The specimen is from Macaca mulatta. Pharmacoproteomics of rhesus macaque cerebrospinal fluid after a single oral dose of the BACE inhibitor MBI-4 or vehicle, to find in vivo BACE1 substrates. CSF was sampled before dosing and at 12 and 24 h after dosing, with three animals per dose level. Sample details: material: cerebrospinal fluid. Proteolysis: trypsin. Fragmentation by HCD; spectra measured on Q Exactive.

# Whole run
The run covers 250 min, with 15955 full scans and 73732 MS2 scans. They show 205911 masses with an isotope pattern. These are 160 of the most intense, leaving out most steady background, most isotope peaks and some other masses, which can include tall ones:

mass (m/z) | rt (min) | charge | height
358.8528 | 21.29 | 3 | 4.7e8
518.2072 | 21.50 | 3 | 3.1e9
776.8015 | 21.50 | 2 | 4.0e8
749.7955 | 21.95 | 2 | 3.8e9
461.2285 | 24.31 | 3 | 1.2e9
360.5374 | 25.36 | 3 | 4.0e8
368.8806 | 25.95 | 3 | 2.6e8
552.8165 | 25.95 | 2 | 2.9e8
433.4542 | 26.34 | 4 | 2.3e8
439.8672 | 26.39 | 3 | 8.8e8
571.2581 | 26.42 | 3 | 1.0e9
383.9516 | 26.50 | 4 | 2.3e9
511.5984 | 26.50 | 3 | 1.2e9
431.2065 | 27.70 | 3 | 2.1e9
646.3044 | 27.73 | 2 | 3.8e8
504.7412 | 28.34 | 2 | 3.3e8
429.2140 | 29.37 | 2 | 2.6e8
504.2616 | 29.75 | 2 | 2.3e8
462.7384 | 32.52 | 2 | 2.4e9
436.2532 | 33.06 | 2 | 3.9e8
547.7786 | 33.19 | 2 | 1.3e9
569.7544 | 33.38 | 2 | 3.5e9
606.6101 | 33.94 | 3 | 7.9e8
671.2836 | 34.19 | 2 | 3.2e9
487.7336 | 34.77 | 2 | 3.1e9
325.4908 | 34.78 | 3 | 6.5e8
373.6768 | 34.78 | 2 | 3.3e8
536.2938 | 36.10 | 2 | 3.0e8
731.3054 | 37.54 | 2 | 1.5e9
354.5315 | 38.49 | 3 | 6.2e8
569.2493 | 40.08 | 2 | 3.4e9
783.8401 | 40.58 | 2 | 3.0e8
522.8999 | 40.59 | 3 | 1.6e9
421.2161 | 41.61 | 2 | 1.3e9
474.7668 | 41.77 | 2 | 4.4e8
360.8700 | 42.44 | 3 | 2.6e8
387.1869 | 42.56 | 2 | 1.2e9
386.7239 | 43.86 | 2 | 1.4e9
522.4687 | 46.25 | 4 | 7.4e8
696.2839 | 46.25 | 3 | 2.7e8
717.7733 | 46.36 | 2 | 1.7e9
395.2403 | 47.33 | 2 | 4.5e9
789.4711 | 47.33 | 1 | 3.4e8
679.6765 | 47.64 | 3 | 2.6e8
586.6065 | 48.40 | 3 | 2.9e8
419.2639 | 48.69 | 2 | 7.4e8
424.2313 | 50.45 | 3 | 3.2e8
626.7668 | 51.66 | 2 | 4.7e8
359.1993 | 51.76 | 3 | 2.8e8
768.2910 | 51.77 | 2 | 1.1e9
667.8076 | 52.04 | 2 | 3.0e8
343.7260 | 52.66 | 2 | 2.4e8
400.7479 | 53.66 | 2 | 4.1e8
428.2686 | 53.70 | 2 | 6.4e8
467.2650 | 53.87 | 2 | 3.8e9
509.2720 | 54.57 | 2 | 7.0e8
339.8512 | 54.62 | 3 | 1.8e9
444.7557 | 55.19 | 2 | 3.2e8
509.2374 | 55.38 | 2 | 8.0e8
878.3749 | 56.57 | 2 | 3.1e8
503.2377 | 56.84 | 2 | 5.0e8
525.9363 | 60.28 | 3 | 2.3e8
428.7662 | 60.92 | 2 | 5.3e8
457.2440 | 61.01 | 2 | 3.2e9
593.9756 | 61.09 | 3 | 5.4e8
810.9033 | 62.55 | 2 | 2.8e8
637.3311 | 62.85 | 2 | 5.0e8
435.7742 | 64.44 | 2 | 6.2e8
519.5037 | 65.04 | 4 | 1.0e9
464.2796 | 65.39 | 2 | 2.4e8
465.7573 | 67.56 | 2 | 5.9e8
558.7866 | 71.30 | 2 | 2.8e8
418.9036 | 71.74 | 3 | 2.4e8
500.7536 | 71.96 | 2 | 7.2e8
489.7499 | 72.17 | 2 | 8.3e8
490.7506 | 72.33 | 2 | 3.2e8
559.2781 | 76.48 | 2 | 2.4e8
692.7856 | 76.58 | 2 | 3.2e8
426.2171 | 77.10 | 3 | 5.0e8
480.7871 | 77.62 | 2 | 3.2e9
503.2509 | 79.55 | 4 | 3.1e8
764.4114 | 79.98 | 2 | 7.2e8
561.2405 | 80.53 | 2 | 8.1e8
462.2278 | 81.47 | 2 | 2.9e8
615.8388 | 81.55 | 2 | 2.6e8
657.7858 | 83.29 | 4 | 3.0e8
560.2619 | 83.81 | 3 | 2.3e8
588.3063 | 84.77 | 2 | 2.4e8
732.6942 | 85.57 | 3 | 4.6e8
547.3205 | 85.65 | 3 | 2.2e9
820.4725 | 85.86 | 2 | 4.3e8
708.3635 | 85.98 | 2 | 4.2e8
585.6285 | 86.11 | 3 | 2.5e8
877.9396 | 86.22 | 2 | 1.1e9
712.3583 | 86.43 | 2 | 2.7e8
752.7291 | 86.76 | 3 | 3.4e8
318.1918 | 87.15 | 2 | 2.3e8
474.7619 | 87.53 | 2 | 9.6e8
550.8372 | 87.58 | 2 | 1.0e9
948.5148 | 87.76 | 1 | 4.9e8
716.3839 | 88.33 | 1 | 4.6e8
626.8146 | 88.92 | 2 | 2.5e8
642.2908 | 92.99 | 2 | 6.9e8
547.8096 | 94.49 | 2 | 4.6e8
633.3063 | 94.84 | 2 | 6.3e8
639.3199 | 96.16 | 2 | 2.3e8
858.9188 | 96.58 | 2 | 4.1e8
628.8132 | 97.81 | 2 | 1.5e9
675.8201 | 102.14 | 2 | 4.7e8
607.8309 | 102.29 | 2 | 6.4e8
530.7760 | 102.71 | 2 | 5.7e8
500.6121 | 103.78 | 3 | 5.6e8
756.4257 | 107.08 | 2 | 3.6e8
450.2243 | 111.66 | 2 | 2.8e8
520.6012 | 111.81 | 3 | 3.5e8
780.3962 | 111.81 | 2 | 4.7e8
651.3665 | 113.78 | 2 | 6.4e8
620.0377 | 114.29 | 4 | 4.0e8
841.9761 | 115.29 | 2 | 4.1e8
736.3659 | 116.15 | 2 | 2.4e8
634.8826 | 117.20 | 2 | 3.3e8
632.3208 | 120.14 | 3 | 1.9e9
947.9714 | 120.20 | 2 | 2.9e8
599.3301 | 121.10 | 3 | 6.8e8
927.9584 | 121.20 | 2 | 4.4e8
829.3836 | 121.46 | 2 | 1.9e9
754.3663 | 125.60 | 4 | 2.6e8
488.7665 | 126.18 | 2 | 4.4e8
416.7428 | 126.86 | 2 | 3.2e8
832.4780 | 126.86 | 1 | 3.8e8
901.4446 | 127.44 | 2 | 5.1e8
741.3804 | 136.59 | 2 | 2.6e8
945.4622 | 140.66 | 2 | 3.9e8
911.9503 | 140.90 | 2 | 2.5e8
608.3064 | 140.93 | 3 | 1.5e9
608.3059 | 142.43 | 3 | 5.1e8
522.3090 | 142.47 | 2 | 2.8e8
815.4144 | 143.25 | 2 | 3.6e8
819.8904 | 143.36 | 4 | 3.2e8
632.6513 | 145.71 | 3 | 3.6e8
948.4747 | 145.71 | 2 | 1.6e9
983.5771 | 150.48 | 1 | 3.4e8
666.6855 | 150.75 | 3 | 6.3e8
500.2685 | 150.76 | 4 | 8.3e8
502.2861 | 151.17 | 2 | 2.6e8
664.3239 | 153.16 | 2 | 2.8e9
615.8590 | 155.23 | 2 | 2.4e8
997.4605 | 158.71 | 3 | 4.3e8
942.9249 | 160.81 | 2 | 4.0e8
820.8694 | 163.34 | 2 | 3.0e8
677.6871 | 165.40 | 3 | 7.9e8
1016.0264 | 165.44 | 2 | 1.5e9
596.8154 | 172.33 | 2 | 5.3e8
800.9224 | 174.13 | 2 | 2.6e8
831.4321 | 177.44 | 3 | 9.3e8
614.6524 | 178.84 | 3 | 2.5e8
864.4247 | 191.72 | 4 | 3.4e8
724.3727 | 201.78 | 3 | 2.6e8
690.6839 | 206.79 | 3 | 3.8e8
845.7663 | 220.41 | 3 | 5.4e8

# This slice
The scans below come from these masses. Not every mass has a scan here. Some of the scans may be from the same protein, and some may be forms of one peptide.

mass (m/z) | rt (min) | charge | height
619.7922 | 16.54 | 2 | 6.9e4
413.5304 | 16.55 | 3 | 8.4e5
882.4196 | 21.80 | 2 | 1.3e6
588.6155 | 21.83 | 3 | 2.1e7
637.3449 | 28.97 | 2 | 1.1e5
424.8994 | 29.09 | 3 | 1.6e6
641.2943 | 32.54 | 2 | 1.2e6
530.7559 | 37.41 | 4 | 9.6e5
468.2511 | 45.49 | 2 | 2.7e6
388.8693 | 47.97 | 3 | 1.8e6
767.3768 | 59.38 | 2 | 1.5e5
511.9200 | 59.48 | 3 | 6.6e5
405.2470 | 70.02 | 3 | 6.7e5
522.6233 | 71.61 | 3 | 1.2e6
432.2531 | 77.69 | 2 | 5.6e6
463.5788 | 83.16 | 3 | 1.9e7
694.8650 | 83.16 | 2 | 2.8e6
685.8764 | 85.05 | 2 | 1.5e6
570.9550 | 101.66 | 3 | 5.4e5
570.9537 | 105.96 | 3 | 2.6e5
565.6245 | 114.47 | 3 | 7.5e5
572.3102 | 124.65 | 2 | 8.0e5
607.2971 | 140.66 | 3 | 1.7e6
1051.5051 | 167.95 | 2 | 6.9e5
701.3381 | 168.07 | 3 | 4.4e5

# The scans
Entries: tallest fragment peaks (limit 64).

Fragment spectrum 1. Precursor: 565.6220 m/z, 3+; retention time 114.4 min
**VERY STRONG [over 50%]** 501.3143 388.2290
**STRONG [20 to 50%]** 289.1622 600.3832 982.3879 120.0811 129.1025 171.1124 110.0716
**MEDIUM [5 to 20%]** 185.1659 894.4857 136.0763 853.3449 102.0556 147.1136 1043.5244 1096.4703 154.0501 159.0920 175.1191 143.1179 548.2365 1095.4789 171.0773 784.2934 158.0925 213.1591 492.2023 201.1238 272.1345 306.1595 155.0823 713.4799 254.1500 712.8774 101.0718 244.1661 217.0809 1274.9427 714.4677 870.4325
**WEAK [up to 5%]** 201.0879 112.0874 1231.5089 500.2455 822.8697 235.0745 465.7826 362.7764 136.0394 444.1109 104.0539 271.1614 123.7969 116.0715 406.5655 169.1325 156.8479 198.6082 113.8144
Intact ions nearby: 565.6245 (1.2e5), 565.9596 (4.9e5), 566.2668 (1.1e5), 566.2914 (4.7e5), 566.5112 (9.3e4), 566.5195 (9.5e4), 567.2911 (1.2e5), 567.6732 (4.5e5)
Fragment assignments: 175.1191 [y1 +R]; 289.1622 [y3 +GG]; 388.2290 [y4 +V]; 501.3143 [y5 +I]; 600.3832 [y6 +V]; 853.3449 [b8]; 982.3879 [b9 +E]; 1095.4789 [b10 +L]; 548.2365 [b10++]; 158.0925 [y1-NH3]; 272.1345 [y3-NH3]; 171.1124 [a2]; 185.1659 [int. LV-CO]; 201.0879 [int. AE]; 213.1591 [int. LV]; 102.0556 [immonium E]; 104.0539 [immonium M]; 110.0716 [immonium H]; 112.0874 [immonium R-NH3]
Putative IDs:
  TPHAEDMAELVIVGGR: 0.90

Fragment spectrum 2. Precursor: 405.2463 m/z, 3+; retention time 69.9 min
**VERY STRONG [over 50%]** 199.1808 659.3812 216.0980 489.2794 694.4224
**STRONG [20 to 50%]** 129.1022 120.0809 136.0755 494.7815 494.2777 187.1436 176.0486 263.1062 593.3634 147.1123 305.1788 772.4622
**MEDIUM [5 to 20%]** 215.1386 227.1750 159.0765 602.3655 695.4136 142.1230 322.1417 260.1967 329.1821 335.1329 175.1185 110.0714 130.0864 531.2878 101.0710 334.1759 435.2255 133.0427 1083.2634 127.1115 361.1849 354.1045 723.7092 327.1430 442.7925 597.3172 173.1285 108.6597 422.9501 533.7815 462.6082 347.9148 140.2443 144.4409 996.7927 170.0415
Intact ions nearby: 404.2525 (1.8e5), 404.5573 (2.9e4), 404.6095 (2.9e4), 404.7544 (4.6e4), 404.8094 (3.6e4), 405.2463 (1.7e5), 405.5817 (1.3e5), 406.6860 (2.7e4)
Fragment assignments: 147.1123 [y1 +K]; 489.2794 [y4 +GER]; 602.3655 [y5 +L]; 659.3812 [y6 +G]; 772.4622 [y7 +L]; 494.2777 [y9++ +TN]; 227.1750 [b2 +LL]; 129.1022 [y1-H2O]; 130.0864 [y1-NH3]; 199.1808 [a2]; 329.1821 [int. LTN]; 494.7815 [y9++ M+1]
Putative IDs:
  LLTNLGLGERK: 0.95

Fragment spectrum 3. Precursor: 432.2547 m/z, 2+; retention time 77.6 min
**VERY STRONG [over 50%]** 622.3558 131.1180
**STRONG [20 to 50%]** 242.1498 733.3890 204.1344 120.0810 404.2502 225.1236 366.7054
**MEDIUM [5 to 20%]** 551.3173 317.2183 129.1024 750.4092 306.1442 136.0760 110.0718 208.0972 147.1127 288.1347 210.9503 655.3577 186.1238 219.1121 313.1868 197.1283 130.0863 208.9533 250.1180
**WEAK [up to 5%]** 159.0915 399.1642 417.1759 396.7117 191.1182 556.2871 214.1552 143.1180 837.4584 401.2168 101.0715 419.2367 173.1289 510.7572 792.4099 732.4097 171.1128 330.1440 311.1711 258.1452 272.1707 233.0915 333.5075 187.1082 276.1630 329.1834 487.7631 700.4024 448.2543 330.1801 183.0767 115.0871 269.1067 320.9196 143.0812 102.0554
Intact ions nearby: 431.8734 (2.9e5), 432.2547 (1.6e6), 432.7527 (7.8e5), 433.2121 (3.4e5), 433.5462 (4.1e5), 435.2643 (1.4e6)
Fragment assignments: 147.1127 [y1 +K]; 204.1344 [y2 +G]; 317.2183 [y3 +L]; 404.2502 [y4 +S]; 551.3173 [y5 +F]; 276.1630 [y5++]; 622.3558 [y6 +A]; 750.4092 [y7 +Q]; 242.1498 [b2 +LQ]; 313.1868 [b3 +A]; 129.1024 [y1-H2O]; 130.0863 [y1-NH3]; 186.1238 [y2-H2O]; 187.1082 [y2-NH3]; 732.4097 [y7-H2O]; 733.3890 [y7-NH3]; 366.7054 [y7-H2O++]; 225.1236 [b2-NH3]; 214.1552 [a2]; 143.1180 [int. LG-CO]; 171.1128 [int. LG]; 191.1182 [int. AF-CO]; 219.1121 [int. AF]; 258.1452 [int. SLG]; 288.1347 [int. AFS-H2O]; 306.1442 [int. AFS]; 101.0715 [immonium Q]; 120.0810 [immonium F]
Putative IDs:
  LQAFSLGK: 0.99

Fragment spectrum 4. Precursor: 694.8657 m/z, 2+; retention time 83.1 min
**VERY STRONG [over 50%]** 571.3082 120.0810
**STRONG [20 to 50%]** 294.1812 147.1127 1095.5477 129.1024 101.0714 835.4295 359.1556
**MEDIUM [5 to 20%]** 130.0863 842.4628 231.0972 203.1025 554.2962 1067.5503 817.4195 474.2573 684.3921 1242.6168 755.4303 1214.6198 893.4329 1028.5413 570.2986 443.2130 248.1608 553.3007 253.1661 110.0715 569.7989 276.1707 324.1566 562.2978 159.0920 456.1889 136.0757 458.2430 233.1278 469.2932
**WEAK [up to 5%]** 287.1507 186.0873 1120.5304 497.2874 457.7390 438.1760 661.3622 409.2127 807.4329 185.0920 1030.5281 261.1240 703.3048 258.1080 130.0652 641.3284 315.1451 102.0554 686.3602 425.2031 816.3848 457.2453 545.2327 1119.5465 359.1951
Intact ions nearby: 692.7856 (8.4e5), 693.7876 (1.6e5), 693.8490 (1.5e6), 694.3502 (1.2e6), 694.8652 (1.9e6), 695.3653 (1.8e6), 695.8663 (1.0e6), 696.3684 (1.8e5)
Fragment assignments: 147.1127 [y1 +K]; 294.1812 [y2 +F]; 457.2453 [y3 +Y]; 554.2962 [y4 +P]; 641.3284 [y5 +S]; 562.2978 [b4]; 661.3622 [b5 +V]; 835.4295 [b7 +SS]; 1095.5477 [b9 +PY]; 1242.6168 [b10 +F]; 129.1024 [y1-H2O]; 130.0863 [y1-NH3]; 276.1707 [y2-H2O]; 253.1661 [b2-NH3]; 817.4195 [b7-H2O]; 409.2127 [b7-H2O++]; 457.7390 [b8-H2O++]; 807.4329 [a7]; 1067.5503 [a9]; 1214.6198 [a10]; 102.0554 [immonium E]; 120.0810 [immonium F]; 136.0757 [immonium Y]
Putative IDs:
  LRYEVSSPYFK: 0.99
Likely interfering peptide: TEQWSALPPETK [z=2] - 231.0972 [b2]; 248.1608 [y2]; 359.1556 [b3]; 474.2573 [y4]; 545.2327 [b4]; 571.3082 [y5]; 684.3921 [y6]; 703.3048 [b6]; 755.4303 [y7]; 816.3848 [b7]; 842.4628 [y8]; 1028.5413 [y9]

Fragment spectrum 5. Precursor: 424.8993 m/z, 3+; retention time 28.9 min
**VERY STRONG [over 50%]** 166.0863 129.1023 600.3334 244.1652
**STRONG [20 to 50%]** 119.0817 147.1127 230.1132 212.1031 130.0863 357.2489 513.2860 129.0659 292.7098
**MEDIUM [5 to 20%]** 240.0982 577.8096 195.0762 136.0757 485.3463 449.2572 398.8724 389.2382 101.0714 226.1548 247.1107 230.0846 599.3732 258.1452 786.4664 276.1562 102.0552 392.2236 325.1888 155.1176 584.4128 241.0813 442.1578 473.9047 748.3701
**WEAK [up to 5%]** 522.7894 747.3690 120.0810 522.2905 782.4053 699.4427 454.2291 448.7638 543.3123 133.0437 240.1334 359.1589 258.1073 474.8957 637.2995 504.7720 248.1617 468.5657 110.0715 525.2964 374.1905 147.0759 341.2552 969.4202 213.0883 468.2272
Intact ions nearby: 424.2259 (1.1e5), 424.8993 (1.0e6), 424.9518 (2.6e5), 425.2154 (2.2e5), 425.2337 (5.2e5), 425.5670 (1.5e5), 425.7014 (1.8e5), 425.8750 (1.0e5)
Fragment assignments: 147.1127 [y1 +K]; 244.1652 [y2 +P]; 357.2489 [y3 +L]; 485.3463 [y4 +K]; 584.4128 [y5 +V]; 292.7098 [y5++]; 699.4427 [y6 +D]; 786.4664 [y7 +S]; 522.2905 [y9++ +EQ]; 230.1132 [b2 +TQ]; 359.1589 [b3 +E]; 129.1023 [y1-H2O]; 130.0863 [y1-NH3]; 226.1548 [y2-H2O]; 448.7638 [y8-H2O++]; 449.2572 [y8-NH3++]; 513.2860 [y9-H2O++]; 577.8096 [y10-NH3++]; 212.1031 [b2-H2O]; 213.0883 [b2-NH3]; 341.2552 [int. VKL]; 101.0714 [immonium Q]; 102.0552 [immonium E]; 522.7894 [y9++ M+1]
Putative IDs:
  TQEQSDVKLPK: 0.99

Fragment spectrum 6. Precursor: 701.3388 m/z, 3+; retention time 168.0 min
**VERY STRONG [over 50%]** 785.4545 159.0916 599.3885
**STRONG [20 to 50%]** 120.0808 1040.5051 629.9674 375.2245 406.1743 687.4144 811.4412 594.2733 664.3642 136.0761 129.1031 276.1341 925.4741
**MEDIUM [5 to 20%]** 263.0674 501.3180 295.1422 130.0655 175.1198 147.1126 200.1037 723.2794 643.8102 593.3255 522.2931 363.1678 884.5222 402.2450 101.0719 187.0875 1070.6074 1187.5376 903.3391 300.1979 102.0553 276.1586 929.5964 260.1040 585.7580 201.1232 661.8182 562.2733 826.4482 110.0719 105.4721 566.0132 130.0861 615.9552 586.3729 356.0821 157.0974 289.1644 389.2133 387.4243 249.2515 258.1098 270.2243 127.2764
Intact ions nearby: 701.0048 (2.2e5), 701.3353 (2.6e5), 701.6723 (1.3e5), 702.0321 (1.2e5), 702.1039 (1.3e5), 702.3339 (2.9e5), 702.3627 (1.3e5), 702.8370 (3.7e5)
Fragment assignments: 175.1198 [y1 +R]; 599.3885 [y5]; 300.1979 [y5++]; 785.4545 [y7 +GE]; 884.5222 [y8 +V]; 1070.6074 [y9 +W]; 102.0553 [a1]; 159.0916 [immonium W]
Putative IDs:
  EGDNGC(cam)GELVWVGEPLTLR as its M+1 isotope: 0.85
  EGDN(deam)GC(cam)GELVWVGEPLTLR: 0.05

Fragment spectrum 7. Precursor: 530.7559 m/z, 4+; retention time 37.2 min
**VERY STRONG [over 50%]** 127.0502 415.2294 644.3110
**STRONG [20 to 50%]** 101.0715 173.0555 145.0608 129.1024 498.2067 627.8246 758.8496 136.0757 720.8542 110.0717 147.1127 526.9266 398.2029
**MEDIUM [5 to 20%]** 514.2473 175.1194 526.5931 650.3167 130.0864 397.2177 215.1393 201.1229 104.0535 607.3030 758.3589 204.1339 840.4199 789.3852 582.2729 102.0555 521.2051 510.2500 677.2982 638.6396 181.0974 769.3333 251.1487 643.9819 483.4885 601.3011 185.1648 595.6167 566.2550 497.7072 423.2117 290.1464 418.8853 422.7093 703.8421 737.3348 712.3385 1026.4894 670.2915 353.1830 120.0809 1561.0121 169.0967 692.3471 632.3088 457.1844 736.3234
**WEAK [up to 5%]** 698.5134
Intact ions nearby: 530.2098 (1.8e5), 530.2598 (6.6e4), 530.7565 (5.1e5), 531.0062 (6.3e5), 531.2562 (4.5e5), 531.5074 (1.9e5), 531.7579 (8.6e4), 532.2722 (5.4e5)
Fragment assignments: 147.1127 [y1 +K]; 204.1339 [y2 +G]; 415.2294 [y4 +PN]; 627.8246 [y11++]; 418.8853 [y11+++]; 692.3471 [y12++ +E]; 720.8542 [y13++ +G]; 789.3852 [y14++ +H]; 526.5931 [y14+++]; 607.3030 [y16+++ +EL]; 173.0555 [b2 +GD]; 129.1024 [y1-H2O]; 130.0864 [y1-NH3]; 397.2177 [y4-H2O]; 398.2029 [y4-NH3]; 712.3385 [y13-NH3++]; 145.0608 [a2]; 101.0715 [immonium Q]; 102.0555 [immonium E]; 110.0717 [immonium H]; 526.9266 [y14+++ M+1]
Putative IDs:
  GDQELHGEPTRIQEDPNGK: 0.99

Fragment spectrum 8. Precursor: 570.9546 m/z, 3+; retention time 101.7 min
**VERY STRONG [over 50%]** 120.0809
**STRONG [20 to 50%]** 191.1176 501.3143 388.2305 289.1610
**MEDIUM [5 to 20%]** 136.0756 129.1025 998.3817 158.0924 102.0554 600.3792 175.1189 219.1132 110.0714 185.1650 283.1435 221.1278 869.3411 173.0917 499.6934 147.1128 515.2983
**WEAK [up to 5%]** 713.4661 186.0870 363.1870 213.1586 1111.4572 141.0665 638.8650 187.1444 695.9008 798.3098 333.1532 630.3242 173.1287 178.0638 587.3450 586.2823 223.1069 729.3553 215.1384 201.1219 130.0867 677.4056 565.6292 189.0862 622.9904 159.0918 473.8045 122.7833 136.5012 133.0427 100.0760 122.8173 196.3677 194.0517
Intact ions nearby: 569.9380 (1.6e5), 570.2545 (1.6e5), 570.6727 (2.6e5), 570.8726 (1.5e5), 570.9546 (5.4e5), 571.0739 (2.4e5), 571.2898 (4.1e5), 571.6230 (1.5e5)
Relative to scan 1, this peptide measures about 16.00 Da heavier. Recurring here: that scan's y1, y3, y4, y5 and y6. Moved by the same mass: that scan's b8 to 869.3411, b9 to 998.3817, b10 to 1111.4572.
Fragment assignments: 175.1189 [y1 +R]; 289.1610 [y3 +GG]; 388.2305 [y4 +V]; 501.3143 [y5 +I]; 600.3792 [y6 +V]; 713.4661 [y7 +L]; 798.3098 [b7]; 869.3411 [b8 +A]; 998.3817 [b9 +E]; 499.6934 [b9++]; 1111.4572 [b10 +L]; 158.0924 [y1-NH3]; 102.0554 [immonium E]; 110.0714 [immonium H]
Putative IDs:
  TPHAEDM(ox)AELVIVGGR: 0.99

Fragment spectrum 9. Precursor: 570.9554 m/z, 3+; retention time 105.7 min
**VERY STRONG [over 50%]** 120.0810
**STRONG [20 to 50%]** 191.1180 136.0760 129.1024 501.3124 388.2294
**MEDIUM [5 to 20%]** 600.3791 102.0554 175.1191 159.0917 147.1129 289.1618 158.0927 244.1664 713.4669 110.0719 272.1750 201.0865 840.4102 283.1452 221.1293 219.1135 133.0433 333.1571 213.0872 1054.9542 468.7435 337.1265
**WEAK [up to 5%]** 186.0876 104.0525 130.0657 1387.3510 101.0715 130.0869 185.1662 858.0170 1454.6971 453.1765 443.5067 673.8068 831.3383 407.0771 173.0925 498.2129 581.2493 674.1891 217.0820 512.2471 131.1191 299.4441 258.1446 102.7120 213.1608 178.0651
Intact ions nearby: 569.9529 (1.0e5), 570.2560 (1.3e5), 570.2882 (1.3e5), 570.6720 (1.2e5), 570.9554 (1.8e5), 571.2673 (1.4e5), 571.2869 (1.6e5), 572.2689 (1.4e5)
The same precursor as scan 8, but 4 min later. Shared peaks include scan 8's y1, y3, y4, y5, y6 and y7.
Fragment assignments: 175.1191 [y1 +R]; 289.1618 [y3 +GG]; 388.2294 [y4 +V]; 501.3124 [y5 +I]; 600.3791 [y6 +V]; 713.4669 [y7 +L]; 158.0927 [y1-NH3]; 102.0554 [immonium E]; 104.0525 [immonium M]; 110.0719 [immonium H]
Putative IDs:
  TPHAEDM(ox)AELVIVGGR: 0.90

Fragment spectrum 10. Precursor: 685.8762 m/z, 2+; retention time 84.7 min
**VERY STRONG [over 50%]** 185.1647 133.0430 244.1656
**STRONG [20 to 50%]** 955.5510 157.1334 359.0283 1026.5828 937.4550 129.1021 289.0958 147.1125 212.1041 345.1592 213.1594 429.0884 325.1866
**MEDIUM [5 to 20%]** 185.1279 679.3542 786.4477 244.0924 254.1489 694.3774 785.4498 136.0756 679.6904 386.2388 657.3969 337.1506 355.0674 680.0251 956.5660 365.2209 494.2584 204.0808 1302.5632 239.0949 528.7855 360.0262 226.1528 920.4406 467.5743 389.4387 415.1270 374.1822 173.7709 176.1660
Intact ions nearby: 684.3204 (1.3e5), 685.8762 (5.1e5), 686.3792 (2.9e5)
Fragment assignments: 147.1125 [y1 +K]; 244.1656 [y2 +P]; 386.2388 [y4 +AA]; 657.3969 [y7 +ATV]; 785.4498 [y8 +Q]; 955.5510 [y10 +GL]; 1026.5828 [y11 +A]; 185.1279 [b2 +AL]; 345.1592 [b3 +C(cam)]; 129.1021 [y1-H2O]; 226.1528 [y2-H2O]; 157.1334 [a2]; 289.0958 [int. C(cam)AG]; 133.0430 [immonium C(cam)]
Putative IDs:
  ALC(cam)AGLQATVAAPK: 0.99

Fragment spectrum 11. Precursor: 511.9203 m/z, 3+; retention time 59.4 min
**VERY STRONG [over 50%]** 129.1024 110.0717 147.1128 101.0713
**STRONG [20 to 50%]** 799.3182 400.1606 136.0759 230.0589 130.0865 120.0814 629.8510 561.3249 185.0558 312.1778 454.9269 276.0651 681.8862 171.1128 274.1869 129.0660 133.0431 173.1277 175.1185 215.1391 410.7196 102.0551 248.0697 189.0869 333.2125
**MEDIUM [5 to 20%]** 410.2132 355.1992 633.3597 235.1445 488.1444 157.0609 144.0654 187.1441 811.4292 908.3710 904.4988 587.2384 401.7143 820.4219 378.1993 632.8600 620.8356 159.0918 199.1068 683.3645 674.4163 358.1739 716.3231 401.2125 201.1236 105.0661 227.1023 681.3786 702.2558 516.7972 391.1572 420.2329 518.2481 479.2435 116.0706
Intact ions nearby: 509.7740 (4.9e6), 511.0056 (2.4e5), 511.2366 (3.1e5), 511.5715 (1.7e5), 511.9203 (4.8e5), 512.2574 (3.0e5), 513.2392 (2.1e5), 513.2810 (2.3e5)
Fragment assignments: 147.1128 [y1 +K]; 333.2125 [y3 +SV]; 561.3249 [y5 +EV]; 674.4163 [y6 +I]; 904.4988 [y8 +ET]; 516.7972 [y9++ +K]; 629.8510 [y11++ +PE]; 420.2329 [y11+++]; 276.0651 [b2 +C(cam)D]; 129.1024 [y1-H2O]; 130.0865 [y1-NH3]; 620.8356 [y11-H2O++]; 133.0431 [a1]; 248.0697 [a2]; 355.1992 [int. PEK]; 102.0551 [immonium E]
Putative IDs:
  C(cam)DPEKETIEVSVK: 0.99

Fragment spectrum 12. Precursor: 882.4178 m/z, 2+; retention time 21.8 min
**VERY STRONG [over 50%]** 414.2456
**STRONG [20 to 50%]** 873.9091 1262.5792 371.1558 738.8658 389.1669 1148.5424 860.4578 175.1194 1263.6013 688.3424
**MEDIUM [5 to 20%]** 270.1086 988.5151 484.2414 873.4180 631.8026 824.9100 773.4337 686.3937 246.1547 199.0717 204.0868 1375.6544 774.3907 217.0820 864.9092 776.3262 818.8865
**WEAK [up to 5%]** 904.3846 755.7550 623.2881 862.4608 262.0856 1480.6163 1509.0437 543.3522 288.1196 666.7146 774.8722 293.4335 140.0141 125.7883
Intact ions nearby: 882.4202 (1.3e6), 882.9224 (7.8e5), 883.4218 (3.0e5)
Fragment assignments: 175.1194 [y1 +R]; 246.1547 [y2 +A]; 414.2456 [y4 +PA]; 686.3937 [y7 +GSK]; 773.4337 [y8 +S]; 860.4578 [y9 +S]; 988.5151 [y10 +Q]; 1148.5424 [y11 +C(cam)]; 1262.5792 [y12 +N]; 631.8026 [y12++]; 688.3424 [y13++ +L]; 738.8658 [y14++ +T]; 774.3907 [y15++ +A]; 824.9100 [y16++ +T]; 217.0820 [b2 +DT]; 288.1196 [b3 +A]; 389.1669 [b4 +T]; 776.3262 [b7 +LNC(cam)]; 904.3846 [b8 +Q]; 623.2881 [y12-NH3++]; 199.0717 [b2-H2O]; 270.1086 [b3-H2O]; 371.1558 [b4-H2O]; 484.2414 [b5-H2O]; 873.4180 [parent-H2O++]; 873.9091 [parent-NH3++]
Putative IDs:
  DTATLNC(cam)QSSGSKPAAR: 0.99

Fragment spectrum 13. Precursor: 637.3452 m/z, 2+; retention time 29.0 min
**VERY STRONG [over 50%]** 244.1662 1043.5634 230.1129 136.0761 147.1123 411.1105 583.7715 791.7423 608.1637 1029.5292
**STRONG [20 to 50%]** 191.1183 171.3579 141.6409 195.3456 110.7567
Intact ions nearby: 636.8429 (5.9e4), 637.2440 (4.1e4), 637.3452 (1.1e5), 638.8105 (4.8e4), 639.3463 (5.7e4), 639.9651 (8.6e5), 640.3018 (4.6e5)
Fragment assignments: 147.1123 [y1 +K]; 244.1662 [y2 +P]; 1043.5634 [y9]; 230.1129 [b2 +TQ]; 1029.5292 [b9]
Putative IDs:
  TQEQSDVKLPK as its M+1 isotope: 0.65

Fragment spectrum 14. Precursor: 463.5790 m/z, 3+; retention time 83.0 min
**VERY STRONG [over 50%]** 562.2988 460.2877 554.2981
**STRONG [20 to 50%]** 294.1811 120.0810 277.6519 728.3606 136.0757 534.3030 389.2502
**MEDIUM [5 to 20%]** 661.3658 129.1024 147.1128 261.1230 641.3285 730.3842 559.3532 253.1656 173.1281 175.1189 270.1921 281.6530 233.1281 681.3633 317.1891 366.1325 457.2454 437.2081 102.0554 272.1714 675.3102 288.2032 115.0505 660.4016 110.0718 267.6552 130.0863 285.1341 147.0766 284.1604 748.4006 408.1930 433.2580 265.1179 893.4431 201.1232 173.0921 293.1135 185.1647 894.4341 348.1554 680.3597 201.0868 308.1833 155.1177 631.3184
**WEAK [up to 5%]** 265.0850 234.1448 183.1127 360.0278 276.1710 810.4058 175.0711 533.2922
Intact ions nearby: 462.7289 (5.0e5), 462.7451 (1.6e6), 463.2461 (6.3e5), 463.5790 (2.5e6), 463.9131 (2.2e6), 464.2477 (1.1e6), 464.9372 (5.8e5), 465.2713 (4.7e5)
The same neutral mass as scan 4, at another charge and at about the same time. Shared peaks include that scan's b4, b5, y1, y2, y3, y4 and y5.
Fragment assignments: 147.1128 [y1 +K]; 294.1811 [y2 +F]; 457.2454 [y3 +Y]; 554.2981 [y4 +P]; 277.6519 [y4++]; 641.3285 [y5 +S]; 728.3606 [y6 +S]; 270.1921 [b2 +LR]; 433.2580 [b3 +Y]; 562.2988 [b4 +E]; 281.6530 [b4++]; 661.3658 [b5 +V]; 748.4006 [b6 +S]; 129.1024 [y1-H2O]; 130.0863 [y1-NH3]; 276.1710 [y2-H2O]; 810.4058 [y7-NH3]; 253.1656 [b2-NH3]; 730.3842 [b6-H2O]; 534.3030 [a4]; 147.0766 [int. SS-CO]; 175.0711 [int. SS]; 233.1281 [int. PY-CO]; 261.1230 [int. PY]; 265.1179 [int. YE-CO]; 293.1135 [int. YE]; 348.1554 [int. SPY]; 408.1930 [int. PYF]; 102.0554 [immonium E]; 120.0810 [immonium F]; 136.0757 [immonium Y]
Putative IDs:
  LRYEVSSPYFK: 0.99

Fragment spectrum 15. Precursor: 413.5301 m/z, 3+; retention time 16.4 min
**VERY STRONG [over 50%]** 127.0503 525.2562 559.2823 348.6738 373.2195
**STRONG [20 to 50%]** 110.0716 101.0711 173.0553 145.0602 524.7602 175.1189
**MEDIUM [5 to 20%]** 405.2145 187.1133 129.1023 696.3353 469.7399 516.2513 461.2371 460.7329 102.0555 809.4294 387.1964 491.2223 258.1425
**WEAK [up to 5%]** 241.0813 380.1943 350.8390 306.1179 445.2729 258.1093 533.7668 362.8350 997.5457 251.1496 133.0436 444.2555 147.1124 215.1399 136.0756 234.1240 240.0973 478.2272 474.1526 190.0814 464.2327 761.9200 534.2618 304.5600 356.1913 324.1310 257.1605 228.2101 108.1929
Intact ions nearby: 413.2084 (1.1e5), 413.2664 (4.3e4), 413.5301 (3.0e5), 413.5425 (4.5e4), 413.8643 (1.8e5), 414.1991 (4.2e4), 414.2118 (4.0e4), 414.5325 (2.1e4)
Against scan 7, the neutral mass is about 881.43 Da lighter. Recurring here: that scan's b2. Shifted by that mass, divided by the ion's charge: that scan's y11++ to 187.1133 (y3++ here), y14++ to 348.6738 (y6++ here).
Fragment assignments: 175.1189 [y1 +R]; 373.2195 [y3 +PT]; 187.1133 [y3++]; 559.2823 [y5 +GE]; 696.3353 [y6 +H]; 348.6738 [y6++]; 809.4294 [y7 +L]; 405.2145 [y7++]; 469.7399 [y8++ +E]; 533.7668 [y9++ +Q]; 173.0553 [b2 +GD]; 356.1913 [y3-NH3]; 460.7329 [y8-H2O++]; 524.7602 [y9-H2O++]; 525.2562 [y9-NH3++]; 145.0602 [a2]; 240.0973 [int. QE-H2O]; 251.1496 [int. LH]; 258.1093 [int. QE]; 306.1179 [int. HGE-H2O]; 324.1310 [int. HGE]; 380.1943 [int. ELH]; 101.0711 [immonium Q]; 102.0555 [immonium E]; 110.0716 [immonium H]; 461.2371 [y8-H2O++ M+1]
Putative IDs:
  GDQELHGEPTR: 0.99

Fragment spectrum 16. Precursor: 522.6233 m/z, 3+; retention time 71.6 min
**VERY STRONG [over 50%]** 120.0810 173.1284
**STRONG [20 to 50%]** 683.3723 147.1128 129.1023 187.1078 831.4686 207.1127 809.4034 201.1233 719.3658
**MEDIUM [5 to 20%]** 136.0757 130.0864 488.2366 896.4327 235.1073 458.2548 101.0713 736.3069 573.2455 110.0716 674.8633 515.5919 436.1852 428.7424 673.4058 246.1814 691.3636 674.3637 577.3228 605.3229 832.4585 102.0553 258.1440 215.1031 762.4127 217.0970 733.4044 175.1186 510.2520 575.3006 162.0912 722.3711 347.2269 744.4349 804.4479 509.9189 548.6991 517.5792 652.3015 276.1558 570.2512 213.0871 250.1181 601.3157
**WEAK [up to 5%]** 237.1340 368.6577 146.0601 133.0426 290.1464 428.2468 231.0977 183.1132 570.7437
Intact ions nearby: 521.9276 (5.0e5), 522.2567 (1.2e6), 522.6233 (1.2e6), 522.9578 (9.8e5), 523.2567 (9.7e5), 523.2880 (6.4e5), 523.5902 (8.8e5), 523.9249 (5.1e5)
Fragment assignments: 147.1128 [y1 +K]; 246.1814 [y2 +V]; 347.2269 [y3 +T]; 577.3228 [y5 +TE]; 691.3636 [y6 +N]; 804.4479 [y7 +L]; 683.3723 [y11++]; 201.1233 [b2 +TV]; 762.4127 [b6]; 129.1023 [y1-H2O]; 130.0864 [y1-NH3]; 458.2548 [y4-H2O]; 674.3637 [y11-H2O++]; 674.8633 [y11-NH3++]; 183.1132 [b2-H2O]; 601.3157 [b10-H2O++]; 173.1284 [a2]; 102.0553 [immonium E]; 136.0757 [immonium Y]
Putative IDs:
  TVIRYELNTETVK: 0.99
Likely interfering peptide: FSSFEEAVK [z=2] - 235.1073 [b2]; 575.3006 [y5]; 722.3711 [y6]; 809.4034 [y7]; 896.4327 [y8]

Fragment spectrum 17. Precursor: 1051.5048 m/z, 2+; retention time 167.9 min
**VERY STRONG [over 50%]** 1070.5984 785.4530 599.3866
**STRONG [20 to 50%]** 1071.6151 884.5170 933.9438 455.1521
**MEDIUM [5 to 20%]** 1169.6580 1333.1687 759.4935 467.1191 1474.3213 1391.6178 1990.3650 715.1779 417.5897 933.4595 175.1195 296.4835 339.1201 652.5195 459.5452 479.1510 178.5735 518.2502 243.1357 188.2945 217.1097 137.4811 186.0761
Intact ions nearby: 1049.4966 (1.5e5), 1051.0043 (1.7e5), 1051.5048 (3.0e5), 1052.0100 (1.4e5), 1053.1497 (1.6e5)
Fragment assignments: 175.1195 [y1 +R]; 599.3866 [y5]; 785.4530 [y7 +GE]; 884.5170 [y8 +V]; 1070.5984 [y9 +W]; 1169.6580 [y10 +V]; 455.1521 [b5-H2O]; 243.1357 [int. EL]
Putative IDs:
  EGDNGC(cam)GELVWVGEPLTLR as its M+1 isotope: 0.90

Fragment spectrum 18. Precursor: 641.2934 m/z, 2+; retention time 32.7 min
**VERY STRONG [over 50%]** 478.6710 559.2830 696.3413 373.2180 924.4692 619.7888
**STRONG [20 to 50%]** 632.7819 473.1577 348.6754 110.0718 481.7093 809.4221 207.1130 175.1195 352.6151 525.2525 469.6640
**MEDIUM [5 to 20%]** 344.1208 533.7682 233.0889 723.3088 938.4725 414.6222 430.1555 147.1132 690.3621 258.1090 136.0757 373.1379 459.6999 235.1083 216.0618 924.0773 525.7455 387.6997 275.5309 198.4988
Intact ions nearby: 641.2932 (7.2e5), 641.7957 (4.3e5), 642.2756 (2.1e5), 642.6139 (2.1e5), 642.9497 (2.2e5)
Against scan 15, the neutral mass is about 43.00 Da heavier. Shared peaks include that scan's y1, y3, y5, y6, y6++, y7 and y9++. Moved by the same mass: that scan's b2 to 216.0618.
Fragment assignments: 175.1195 [y1 +R]; 373.2180 [y3 +PT]; 559.2830 [y5 +GE]; 696.3413 [y6 +H]; 348.6754 [y6++]; 809.4221 [y7 +L]; 938.4725 [y8 +E]; 533.7682 [y9++ +Q]; 216.0618 [b2 +(carb)-GD]; 344.1208 [b3 +Q]; 473.1577 [b4 +E]; 723.3088 [b6 +LH]; 525.2525 [y9-NH3++]; 632.7819 [parent-NH3++]; 258.1090 [int. QE]; 373.1379 [int. DQE]; 110.0718 [immonium H]
Putative IDs:
  (carb)-GDQELHGEPTR: 0.85

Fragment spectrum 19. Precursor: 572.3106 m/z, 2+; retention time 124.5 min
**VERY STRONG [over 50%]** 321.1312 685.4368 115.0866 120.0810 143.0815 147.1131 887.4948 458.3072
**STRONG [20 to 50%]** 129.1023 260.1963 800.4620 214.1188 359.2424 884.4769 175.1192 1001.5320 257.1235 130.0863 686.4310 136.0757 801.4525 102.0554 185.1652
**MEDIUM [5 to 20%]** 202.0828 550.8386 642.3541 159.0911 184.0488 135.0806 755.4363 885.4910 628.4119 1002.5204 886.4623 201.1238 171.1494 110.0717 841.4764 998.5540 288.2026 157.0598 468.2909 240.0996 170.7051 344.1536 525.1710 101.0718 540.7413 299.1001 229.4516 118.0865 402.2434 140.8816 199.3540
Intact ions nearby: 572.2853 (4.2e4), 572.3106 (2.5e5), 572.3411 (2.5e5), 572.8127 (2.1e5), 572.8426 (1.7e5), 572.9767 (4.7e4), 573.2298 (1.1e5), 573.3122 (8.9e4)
Fragment assignments: 175.1192 [y1 +R]; 288.2026 [y2 +L]; 359.2424 [y3 +A]; 458.3072 [y4 +V]; 628.4119 [y6 +GL]; 685.4368 [y7 +G]; 800.4620 [y8 +D]; 887.4948 [y9 +S]; 1001.5320 [y10 +N]; 143.0815 [b1 +(carb)-V]; 257.1235 [b2 +N]; 344.1536 [b3 +S]; 240.0996 [b2-NH3]; 115.0866 [a1]; 202.0828 [int. NS]
Putative IDs:
  (carb)-VNSDGGLVALR: 0.90

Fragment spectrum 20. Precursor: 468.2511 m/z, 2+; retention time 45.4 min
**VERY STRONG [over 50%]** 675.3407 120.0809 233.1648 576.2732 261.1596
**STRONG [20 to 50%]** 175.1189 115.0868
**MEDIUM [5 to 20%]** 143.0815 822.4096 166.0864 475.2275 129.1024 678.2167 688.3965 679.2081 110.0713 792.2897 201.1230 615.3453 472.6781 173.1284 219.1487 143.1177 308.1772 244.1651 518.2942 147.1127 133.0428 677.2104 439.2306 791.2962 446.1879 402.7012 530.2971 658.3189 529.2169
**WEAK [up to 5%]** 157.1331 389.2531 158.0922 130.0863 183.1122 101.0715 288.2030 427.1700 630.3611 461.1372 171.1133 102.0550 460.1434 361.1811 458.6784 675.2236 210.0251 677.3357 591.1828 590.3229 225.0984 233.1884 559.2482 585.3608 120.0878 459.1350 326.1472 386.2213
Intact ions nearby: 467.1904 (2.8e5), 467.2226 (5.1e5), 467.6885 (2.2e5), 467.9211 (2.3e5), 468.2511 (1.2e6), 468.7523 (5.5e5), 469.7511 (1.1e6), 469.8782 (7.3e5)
Fragment assignments: 175.1189 [y1 +R]; 361.1811 [y3 +GE]; 475.2275 [y4 +N]; 576.2732 [y5 +T]; 675.3407 [y6 +V]; 822.4096 [y7 +F]; 261.1596 [b2 +LF]; 158.0922 [y1-NH3]; 559.2482 [y5-NH3]; 658.3189 [y6-NH3]; 402.7012 [y7-H2O++]; 233.1648 [a2]; 173.1284 [int. VT-CO]; 183.1122 [int. VT-H2O]; 201.1230 [int. VT]; 102.0550 [immonium E]; 120.0809 [immonium F]
Putative IDs:
  LFVTNGER: 0.99

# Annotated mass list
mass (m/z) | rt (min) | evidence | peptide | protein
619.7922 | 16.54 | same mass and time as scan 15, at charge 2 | GDQELHGEPTR | CADM3
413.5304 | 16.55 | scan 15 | GDQELHGEPTR | CADM3
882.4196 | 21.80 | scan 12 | DTATLNC(cam)QSSGSKPAAR | CADM3
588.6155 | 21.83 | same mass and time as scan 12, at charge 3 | DTATLNC(cam)QSSGSKPAAR | CADM3
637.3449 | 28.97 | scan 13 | TQEQSDVKLPK as its M+1 isotope (uncertain) | Solute carrier family 39 member 10 (G7N8J4), if the peptide is right
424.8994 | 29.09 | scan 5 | TQEQSDVKLPK | Solute carrier family 39 member 10 (G7N8J4)
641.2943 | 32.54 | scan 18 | (carb)-GDQELHGEPTR | CADM3
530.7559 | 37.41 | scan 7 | GDQELHGEPTRIQEDPNGK | CADM3
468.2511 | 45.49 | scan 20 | LFVTNGER | MBL1
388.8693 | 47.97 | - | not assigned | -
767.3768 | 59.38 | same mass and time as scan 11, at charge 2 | C(cam)DPEKETIEVSVK | Solute carrier family 39 member 10 (G7N8J4)
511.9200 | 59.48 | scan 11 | C(cam)DPEKETIEVSVK | Solute carrier family 39 member 10 (G7N8J4)
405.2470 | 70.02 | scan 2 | LLTNLGLGERK | Solute carrier family 39 member 10 (G7N8J4)
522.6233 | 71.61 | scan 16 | TVIRYELNTETVK | MYOC
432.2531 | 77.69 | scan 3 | LQAFSLGK | MBL1
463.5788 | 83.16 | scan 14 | LRYEVSSPYFK | CDH13
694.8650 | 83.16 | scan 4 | LRYEVSSPYFK | CDH13
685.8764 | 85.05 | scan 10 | ALC(cam)AGLQATVAAPK | MBL1
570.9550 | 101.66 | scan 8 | TPHAEDM(ox)AELVIVGGR | CDH13
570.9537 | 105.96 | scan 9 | TPHAEDM(ox)AELVIVGGR | CDH13
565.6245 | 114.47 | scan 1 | TPHAEDMAELVIVGGR | CDH13
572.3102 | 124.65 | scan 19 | (carb)-VNSDGGLVALR | CDH13
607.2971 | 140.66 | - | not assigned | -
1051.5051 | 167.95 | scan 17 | EGDNGC(cam)GELVWVGEPLTLR as its M+1 isotope | MYOC
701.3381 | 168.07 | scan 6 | EGDNGC(cam)GELVWVGEPLTLR as its M+1 isotope | MYOC

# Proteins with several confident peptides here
- Scans 1, 4, 8, 9, 14 and 19: 3 peptides of Cadherin-13 (CDH13, A0A5K1URB0). These scans cover residues 64-85 and 100-115 of its 713 residues.
- Scans 2, 5 and 11: 3 peptides of Solute carrier family 39 member 10 (EGK_04640, G7N8J4). These scans cover residues 85-95, 153-165 and 220-230 of its 835 residues. Scan 13 may belong here too.
- Scans 3, 10 and 20: 3 peptides of Mannose-binding protein C (MBL1, A0A5F7ZTL1). These scans cover residues 126-133, 139-146 and 154-167 of its 275 residues.
- Scans 6, 16 and 17: 2 peptides of Myocilin (MYOC, I2CT66). These scans cover residues 241-259 and 344-356 of its 505 residues.
- Scans 7, 12, 15 and 18: 3 peptides of Cell adhesion molecule 3 (CADM3, G7ME45). These scans cover residues 178-194 and 200-218 of its 430 residues.